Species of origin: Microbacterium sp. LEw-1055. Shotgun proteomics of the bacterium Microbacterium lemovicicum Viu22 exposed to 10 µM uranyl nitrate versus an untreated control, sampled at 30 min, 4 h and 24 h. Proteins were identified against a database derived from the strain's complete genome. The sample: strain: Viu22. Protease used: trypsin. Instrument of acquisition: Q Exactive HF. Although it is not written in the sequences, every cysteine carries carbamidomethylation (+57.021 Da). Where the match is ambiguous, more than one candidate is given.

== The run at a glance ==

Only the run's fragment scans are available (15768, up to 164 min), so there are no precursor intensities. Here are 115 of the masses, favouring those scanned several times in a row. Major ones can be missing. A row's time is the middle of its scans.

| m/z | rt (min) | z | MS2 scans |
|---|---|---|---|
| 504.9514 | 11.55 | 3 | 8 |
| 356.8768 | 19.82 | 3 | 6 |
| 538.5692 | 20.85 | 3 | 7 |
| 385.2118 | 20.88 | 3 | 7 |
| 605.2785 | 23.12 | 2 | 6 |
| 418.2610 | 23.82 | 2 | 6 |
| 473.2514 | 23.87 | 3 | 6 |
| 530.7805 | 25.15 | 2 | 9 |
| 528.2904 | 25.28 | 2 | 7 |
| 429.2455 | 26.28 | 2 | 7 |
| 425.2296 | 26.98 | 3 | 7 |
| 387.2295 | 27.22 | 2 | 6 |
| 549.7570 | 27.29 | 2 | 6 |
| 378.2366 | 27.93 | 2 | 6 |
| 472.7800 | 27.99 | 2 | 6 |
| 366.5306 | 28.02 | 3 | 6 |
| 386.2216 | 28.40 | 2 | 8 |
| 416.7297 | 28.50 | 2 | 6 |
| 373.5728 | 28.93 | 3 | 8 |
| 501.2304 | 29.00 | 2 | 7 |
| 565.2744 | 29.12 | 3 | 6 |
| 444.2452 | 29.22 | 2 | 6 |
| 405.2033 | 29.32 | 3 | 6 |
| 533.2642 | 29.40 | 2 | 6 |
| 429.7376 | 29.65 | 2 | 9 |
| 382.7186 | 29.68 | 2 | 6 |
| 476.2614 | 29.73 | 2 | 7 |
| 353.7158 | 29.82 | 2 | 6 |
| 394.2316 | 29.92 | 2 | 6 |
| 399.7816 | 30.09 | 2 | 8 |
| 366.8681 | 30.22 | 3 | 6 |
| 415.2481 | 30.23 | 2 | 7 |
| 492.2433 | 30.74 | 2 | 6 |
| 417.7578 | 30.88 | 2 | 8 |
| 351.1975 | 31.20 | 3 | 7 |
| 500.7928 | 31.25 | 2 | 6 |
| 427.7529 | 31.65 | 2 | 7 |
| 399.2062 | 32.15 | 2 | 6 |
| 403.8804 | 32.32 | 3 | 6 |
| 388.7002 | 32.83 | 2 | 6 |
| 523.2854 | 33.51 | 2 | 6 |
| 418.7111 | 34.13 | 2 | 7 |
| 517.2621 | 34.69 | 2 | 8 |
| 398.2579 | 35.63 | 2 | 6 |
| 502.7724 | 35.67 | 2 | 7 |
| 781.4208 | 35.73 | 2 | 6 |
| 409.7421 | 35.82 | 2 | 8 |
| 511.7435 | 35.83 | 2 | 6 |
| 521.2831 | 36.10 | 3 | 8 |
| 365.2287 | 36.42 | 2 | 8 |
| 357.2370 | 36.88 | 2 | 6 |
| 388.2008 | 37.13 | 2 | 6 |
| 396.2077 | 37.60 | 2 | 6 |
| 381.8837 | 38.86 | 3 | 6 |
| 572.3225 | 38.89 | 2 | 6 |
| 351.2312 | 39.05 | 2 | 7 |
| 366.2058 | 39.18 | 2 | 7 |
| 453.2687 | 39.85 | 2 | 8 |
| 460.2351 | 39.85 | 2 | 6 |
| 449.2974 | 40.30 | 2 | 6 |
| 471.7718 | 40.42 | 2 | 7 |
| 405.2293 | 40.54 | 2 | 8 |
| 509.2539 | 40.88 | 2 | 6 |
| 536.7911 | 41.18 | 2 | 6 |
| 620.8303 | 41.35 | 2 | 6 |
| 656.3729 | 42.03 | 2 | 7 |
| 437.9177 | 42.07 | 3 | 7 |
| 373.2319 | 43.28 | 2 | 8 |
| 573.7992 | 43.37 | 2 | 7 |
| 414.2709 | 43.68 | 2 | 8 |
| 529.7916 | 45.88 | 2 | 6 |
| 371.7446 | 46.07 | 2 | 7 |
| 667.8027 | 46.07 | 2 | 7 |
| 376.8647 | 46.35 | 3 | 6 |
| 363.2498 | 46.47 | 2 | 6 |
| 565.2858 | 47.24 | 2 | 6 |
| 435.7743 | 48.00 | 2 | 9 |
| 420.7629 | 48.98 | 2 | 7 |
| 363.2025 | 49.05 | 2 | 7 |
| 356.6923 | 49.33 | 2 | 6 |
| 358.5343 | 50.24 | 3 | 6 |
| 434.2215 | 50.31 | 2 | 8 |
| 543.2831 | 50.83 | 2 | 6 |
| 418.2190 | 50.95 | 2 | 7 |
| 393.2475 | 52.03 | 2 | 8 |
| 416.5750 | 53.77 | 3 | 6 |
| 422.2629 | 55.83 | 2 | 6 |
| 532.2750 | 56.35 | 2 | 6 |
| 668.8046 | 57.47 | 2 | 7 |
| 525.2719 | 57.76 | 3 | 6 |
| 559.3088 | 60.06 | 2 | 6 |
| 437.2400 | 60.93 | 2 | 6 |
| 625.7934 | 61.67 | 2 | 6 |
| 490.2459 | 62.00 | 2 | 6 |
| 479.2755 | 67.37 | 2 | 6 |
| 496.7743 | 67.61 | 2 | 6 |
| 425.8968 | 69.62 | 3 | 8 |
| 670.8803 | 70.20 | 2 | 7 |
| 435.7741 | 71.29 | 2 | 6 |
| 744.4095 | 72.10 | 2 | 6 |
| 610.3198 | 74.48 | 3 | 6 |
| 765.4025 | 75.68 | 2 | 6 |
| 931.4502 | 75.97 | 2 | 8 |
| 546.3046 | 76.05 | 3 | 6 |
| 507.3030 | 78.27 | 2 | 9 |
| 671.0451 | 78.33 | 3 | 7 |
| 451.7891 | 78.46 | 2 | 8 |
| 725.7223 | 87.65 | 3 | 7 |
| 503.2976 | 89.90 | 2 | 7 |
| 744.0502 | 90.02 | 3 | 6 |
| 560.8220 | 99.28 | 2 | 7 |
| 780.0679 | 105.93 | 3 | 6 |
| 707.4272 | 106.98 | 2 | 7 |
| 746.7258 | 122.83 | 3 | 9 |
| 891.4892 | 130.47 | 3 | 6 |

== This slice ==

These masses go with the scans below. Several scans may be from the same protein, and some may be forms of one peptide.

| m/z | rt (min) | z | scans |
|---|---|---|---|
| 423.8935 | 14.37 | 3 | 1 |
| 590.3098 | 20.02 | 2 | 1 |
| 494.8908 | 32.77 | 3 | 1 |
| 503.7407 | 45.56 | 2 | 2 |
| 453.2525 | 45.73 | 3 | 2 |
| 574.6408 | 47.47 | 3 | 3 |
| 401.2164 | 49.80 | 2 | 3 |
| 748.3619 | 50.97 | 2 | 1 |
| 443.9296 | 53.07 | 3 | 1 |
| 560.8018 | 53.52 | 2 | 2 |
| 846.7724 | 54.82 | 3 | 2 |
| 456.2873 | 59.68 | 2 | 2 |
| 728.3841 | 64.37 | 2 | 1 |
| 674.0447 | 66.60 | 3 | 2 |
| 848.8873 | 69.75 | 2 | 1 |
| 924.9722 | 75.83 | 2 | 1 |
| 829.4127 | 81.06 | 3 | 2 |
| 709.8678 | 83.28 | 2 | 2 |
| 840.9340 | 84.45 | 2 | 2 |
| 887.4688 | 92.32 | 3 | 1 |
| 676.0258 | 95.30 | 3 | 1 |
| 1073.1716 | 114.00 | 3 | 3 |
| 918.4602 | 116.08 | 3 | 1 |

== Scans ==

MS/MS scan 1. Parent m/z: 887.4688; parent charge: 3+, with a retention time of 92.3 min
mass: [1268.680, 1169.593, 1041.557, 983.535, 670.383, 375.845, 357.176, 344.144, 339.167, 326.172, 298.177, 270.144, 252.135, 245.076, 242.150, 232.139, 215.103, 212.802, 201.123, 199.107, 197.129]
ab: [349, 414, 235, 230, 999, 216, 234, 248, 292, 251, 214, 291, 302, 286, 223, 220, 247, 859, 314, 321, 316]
Possible identities:
1. VPTASIETVVSGHNVQEELPVELGR (90%)
Ion assignments: 197.13: b2, 232.14: y2, 252.14: internal PTA-H2O, 270.14: internal PTA, 298.18: b3, 326.17: internal PVE, 339.17: internal VQE-H2O, 357.18: internal VQE, 670.38: y6, 1041.56: y9, 1268.68: y11

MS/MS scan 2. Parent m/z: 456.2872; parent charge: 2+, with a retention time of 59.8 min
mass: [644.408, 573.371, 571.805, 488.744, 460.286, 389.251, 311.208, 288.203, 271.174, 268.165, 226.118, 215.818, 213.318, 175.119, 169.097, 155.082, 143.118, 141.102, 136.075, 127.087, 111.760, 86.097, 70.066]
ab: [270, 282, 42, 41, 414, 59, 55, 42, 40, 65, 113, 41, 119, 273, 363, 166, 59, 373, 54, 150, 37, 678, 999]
Possible identities:
1. LGPAIATLR (99%)
Ion assignments: 70.07: immonium P, 86.10: immonium L/I, 127.09: internal GP-CO, 141.10: internal PA-CO, 143.12: a2, 155.08: internal GP, 169.10: internal PA, 175.12: y1, 226.12: internal GPA, 268.17: b3, 271.17: y2-NH3, 288.20: y2, 389.25: y3, 460.29: y4, 573.37: y5, 644.41: y6

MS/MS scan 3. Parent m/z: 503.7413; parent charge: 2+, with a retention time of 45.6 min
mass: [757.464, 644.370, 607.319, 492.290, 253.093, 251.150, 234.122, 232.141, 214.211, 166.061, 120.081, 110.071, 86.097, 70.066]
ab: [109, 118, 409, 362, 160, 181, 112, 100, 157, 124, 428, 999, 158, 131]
Possible identities:
1. FDHDFIGR (90%)
Ion assignments: 86.10: immonium L/I, 110.07: immonium H, 120.08: immonium F, 232.14: y2, 253.09: internal DH, 492.29: y4, 607.32: y5

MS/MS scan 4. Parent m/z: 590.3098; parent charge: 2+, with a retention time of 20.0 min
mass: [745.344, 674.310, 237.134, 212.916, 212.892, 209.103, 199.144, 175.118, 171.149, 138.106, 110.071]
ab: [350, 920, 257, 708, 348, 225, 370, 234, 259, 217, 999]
Possible identities:
1. VVVHAPADESR (90%)
Ion assignments: 110.07: immonium H, 171.15: a2, 175.12: y1, 199.14: b2, 209.10: internal HA, 237.13: internal VH, 674.31: y6, 745.34: y7

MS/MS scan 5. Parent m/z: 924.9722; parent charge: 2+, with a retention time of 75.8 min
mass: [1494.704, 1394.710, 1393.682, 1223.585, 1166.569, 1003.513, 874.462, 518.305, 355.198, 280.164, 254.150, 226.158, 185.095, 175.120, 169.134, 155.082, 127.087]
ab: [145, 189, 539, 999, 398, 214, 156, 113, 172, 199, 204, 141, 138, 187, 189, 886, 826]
Possible identities:
1. GPVTTGLGYEEAGVTLER (99%)
Ion assignments: 127.09: a2, 155.08: b2, 175.12: y1, 226.16: a3, 254.15: b3, 355.20: b4, 874.46: y8, 1003.51: y9, 1166.57: y10, 1223.59: y11

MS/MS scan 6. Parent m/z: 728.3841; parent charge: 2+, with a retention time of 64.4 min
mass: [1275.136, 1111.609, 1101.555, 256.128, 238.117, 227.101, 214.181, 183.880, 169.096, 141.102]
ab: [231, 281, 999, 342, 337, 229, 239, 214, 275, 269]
Possible identities:
1. APSVPESAFVAPGAR (60%)
2. another sequence or form (40%)
Ion assignments: 141.10: a2, 169.10: b2, 227.10: internal PE, 238.12: b3-H2O, 256.13: b3, 1101.56: y11

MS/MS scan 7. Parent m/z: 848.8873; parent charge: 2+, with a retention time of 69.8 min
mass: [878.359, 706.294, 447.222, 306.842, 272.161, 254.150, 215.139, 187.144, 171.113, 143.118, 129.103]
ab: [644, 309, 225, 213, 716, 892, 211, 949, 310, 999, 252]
Possible identities:
1. GITIDATFGDSGDADNK (90%)
Ion assignments: 129.10: y1-H2O, 143.12: a2, 171.11: b2, 187.14: internal IT-CO, 215.14: internal IT, 254.15: b3-H2O, 272.16: b3, 447.22: y4, 706.29: y7, 878.36: y9

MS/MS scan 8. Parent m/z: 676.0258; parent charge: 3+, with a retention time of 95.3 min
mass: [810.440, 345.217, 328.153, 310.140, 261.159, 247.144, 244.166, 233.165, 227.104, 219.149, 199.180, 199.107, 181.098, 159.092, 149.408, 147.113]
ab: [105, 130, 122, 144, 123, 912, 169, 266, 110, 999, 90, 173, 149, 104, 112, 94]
Possible identities:
1. FVILPTEWTEASGHLTPK (90%)
Ion assignments: 147.11: y1, 159.09: immonium W, 181.10: internal PT-H2O, 199.11: internal PT, 219.15: a2, 244.17: y2, 247.14: b2, 310.14: internal PTE-H2O, 328.15: internal PTE, 345.22: y3, 810.44: y8

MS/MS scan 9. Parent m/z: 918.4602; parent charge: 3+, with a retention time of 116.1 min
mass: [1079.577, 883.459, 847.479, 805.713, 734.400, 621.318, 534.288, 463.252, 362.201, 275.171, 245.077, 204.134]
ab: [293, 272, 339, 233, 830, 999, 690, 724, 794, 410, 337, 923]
Possible identities:
1. LAQQSQGAVAAYLDEETMLLSATSAGK (90%)
Ion assignments: 204.13: y2, 245.08: internal DE, 275.17: y3, 362.20: y4, 463.25: y5, 534.29: y6, 621.32: y7, 734.40: y8, 847.48: y9, 883.46: b9, 1079.58: y11

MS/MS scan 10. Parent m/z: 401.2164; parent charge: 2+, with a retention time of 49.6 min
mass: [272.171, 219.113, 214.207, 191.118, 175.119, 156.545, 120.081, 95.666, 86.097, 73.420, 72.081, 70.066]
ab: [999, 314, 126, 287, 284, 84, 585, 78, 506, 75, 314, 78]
Possible identities:
1. FAVPDPR (90%)
Ion assignments: 70.07: immonium P, 72.08: immonium V, 120.08: immonium F, 175.12: y1, 191.12: a2, 219.11: b2, 272.17: y2

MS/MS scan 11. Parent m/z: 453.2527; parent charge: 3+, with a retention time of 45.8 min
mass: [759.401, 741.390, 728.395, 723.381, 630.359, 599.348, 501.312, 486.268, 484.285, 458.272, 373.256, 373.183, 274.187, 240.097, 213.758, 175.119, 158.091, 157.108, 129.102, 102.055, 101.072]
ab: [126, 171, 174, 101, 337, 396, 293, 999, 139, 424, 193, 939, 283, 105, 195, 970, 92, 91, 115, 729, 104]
Possible identities:
1. RSELLEEQVVR (99%)
Ion assignments: 101.07: immonium Q, 102.06: immonium E, 157.11: y1-H2O, 158.09: y1-NH3, 175.12: y1, 274.19: y2, 373.18: b3, 373.26: y3, 458.27: a4, 484.29: y4-NH3, 486.27: b4, 501.31: y4, 599.35: b5, 630.36: y5, 728.40: b6, 741.39: y6-H2O, 759.40: y6

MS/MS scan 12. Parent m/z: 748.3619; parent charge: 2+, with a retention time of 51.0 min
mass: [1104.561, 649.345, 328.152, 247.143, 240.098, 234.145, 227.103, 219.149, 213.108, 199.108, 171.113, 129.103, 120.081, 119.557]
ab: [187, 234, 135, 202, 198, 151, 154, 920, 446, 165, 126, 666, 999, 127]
Possible identities:
1. TPETTGM[Oxidation]IGAAQFR (60%)
2. another sequence or form (40%)
Ion assignments: 120.08: immonium F, 171.11: a2, 199.11: b2, 328.15: b3, 649.35: y6

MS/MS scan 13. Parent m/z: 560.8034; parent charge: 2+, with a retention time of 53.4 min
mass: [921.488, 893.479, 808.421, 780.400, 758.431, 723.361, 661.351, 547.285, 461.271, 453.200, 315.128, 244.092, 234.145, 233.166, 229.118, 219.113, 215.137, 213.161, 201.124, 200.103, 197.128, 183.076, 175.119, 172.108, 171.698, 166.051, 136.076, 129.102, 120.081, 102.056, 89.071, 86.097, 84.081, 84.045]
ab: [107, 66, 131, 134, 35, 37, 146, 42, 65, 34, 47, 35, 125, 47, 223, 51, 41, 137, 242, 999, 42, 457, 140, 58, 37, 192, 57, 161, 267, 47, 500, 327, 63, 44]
Possible identities:
1. AQIFAENISK (99%)
Ion assignments: 84.05: immonium E-H2O, 84.08: immonium K-NH3, 86.10: immonium L/I, 102.06: immonium E, 120.08: immonium F, 129.10: y1-H2O, 172.11: a2, 183.08: b2-NH3, 200.10: b2, 201.12: internal IS, 219.11: internal FA, 234.15: y2, 244.09: internal EN, 315.13: internal AEN, 461.27: y4, 661.35: y6, 808.42: y7

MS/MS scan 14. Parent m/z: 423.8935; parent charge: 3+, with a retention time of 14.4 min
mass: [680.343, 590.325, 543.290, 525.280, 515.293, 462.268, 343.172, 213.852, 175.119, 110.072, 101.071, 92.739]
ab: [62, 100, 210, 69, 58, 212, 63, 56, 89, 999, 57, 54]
Possible identities:
1. RGELSHQLSSR (99%)
Ion assignments: 101.07: immonium Q, 110.07: immonium H, 175.12: y1, 343.17: b3, 462.27: y4, 515.29: a5, 525.28: b5-H2O, 543.29: b5, 590.33: y5, 680.34: b6

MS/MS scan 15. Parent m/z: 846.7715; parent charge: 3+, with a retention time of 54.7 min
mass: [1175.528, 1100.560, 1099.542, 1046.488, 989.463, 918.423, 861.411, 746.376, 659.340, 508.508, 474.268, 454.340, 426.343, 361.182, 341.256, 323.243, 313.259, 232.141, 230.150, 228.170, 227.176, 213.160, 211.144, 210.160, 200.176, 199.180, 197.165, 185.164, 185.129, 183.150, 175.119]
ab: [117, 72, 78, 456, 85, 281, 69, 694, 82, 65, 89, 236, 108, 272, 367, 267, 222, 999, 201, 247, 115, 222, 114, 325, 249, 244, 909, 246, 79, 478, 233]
Possible identities: no reliable match

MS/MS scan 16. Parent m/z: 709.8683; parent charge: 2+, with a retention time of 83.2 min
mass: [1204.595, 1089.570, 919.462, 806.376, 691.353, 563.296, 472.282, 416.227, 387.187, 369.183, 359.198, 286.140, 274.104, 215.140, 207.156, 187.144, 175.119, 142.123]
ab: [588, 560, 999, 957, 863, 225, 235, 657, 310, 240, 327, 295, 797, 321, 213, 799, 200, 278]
Possible identities:
1. ITDGLLDQFGPSR (99%)
Ion assignments: 175.12: y1, 187.14: a2, 215.14: b2, 274.10: internal TDG, 286.14: internal DGL, 359.20: y3, 369.18: b4-H2O, 387.19: b4, 416.23: y4, 563.30: y5, 691.35: y6, 806.38: y7, 919.46: y8, 1089.57: y10, 1204.60: y11

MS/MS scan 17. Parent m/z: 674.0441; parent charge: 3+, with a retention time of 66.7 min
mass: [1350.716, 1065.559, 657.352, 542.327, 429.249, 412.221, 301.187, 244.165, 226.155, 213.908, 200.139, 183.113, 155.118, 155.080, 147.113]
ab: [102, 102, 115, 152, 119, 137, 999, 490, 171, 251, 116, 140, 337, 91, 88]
Possible identities:
1. KAADDAGRPVAVLVDLQGPK (90%)
Ion assignments: 147.11: y1, 155.08: internal GP, 183.11: b2-NH3, 200.14: b2, 226.16: y2-H2O, 244.17: y2, 301.19: y3, 412.22: y4-NH3, 429.25: y4, 542.33: y5, 657.35: y6

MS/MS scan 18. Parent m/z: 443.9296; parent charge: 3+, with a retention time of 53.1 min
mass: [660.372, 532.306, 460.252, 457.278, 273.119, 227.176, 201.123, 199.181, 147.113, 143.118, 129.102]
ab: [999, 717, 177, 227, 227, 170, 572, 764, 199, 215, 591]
Possible identities:
1. KTAVGIDIGGTGIK (60%)
2. another sequence or form (40%)
Ion assignments: 129.10: y1-H2O, 147.11: y1, 201.12: y4-NH3(2+), 273.12: internal GGTG, 457.28: b5, 532.31: y6

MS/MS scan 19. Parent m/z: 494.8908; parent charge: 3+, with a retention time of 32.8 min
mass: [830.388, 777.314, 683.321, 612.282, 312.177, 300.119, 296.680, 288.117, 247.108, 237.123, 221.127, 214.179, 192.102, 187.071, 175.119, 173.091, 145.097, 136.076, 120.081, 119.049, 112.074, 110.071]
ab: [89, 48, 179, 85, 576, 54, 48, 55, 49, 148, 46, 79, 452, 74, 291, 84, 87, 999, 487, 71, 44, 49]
Possible identities:
1. YTADTTFAANDHR (90%)
Ion assignments: 110.07: immonium H, 120.08: immonium F, 136.08: immonium Y, 145.10: internal TA-CO, 173.09: internal TA, 175.12: y1, 187.07: internal AD, 237.12: a2, 247.11: b2-H2O, 288.12: internal TAD, 312.18: y2, 612.28: y5, 683.32: y6, 830.39: y7

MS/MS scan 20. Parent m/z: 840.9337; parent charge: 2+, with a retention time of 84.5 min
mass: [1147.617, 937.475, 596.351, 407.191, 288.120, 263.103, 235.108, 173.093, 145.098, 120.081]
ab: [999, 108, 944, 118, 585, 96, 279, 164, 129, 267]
Possible identities:
1. TADFVPLPEDPAGPVR (90%)
Ion assignments: 120.08: immonium F, 145.10: a2, 173.09: b2, 235.11: internal DF-CO, 263.10: internal DF, 288.12: b3, 596.35: y6, 937.48: y9, 1147.62: y11

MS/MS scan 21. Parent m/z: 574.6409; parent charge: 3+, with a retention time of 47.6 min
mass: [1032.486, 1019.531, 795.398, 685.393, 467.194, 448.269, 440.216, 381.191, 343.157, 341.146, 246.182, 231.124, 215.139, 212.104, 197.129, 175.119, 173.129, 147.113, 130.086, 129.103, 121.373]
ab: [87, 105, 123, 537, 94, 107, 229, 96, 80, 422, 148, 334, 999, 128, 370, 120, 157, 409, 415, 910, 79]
Possible identities: unidentified

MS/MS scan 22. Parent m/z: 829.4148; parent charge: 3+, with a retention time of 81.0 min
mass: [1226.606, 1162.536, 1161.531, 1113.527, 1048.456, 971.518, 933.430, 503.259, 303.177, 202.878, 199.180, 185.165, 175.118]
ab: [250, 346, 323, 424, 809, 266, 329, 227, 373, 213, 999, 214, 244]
Possible identities:
1. YLGGHSDVVGGALVLDDDTVAEGAR (90%)
Ion assignments: 175.12: y1, 303.18: y3, 503.26: y5, 933.43: y9, 1048.46: y10, 1113.53: b12, 1161.53: y11, 1162.54: y11 M+1, 1226.61: b13

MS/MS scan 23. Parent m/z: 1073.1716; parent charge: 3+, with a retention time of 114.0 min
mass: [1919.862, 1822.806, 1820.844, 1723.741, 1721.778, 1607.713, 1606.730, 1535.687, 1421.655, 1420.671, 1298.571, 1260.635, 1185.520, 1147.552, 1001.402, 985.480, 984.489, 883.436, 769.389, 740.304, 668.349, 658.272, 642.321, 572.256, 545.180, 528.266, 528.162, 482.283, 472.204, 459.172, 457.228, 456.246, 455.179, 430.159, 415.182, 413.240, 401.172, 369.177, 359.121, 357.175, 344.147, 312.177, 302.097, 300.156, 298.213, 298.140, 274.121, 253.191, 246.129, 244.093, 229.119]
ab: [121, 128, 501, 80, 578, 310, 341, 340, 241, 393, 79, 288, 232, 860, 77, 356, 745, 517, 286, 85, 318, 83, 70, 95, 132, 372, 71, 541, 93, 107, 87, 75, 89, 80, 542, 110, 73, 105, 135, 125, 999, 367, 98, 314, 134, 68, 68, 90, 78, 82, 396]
Possible identities:
1. IALDDLDADNELVVDADCLYTNTGEGLHR (99%)
Ion assignments: 229.12: internal LD, 244.09: internal NE, 246.13: internal CL-CO, 274.12: internal CL, 298.21: b3, 300.16: internal ALD, 302.10: internal DAD, 312.18: y2, 344.15: internal LDD, 357.18: internal NEL, 359.12: internal DNE, 413.24: b4, 415.18: internal ALDD, 430.16: internal ADNE, 456.25: internal NELV, 457.23: internal LDDL, 459.17: internal DDLD, 472.20: internal DNEL, 482.28: y4, 528.27: b5, 668.35: y6, 769.39: y7, 883.44: y8, 984.49: y9, 1147.55: y10, 1185.52: b11, 1260.64: y11, 1420.67: y12, 1535.69: y13, 1606.73: y14, 1721.78: y15, 1820.84: y16, 1919.86: y17

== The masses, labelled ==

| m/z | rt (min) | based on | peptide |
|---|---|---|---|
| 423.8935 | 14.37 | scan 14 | RGELSHQLSSR |
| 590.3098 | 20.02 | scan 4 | VVVHAPADESR |
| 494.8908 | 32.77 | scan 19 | YTADTTFAANDHR |
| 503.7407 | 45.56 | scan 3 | FDHDFIGR |
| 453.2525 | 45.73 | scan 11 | RSELLEEQVVR |
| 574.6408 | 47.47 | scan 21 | no label |
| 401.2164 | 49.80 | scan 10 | FAVPDPR |
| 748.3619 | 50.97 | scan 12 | TPETTGM[Oxidation]IGAAQFR (uncertain) |
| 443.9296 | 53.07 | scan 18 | KTAVGIDIGGTGIK (uncertain) |
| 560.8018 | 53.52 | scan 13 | AQIFAENISK |
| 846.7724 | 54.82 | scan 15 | no label |
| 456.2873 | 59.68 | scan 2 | LGPAIATLR |
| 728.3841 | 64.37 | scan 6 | APSVPESAFVAPGAR (uncertain) |
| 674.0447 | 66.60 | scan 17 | KAADDAGRPVAVLVDLQGPK |
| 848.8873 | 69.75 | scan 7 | GITIDATFGDSGDADNK |
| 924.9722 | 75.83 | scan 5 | GPVTTGLGYEEAGVTLER |
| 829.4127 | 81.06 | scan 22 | YLGGHSDVVGGALVLDDDTVAEGAR |
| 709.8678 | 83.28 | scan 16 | ITDGLLDQFGPSR |
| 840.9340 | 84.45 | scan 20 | TADFVPLPEDPAGPVR |
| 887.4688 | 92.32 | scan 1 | VPTASIETVVSGHNVQEELPVELGR |
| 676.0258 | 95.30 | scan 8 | FVILPTEWTEASGHLTPK |
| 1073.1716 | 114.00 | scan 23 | IALDDLDADNELVVDADCLYTNTGEGLHR |
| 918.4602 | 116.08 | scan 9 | LAQQSQGAVAAYLDEETMLLSATSAGK |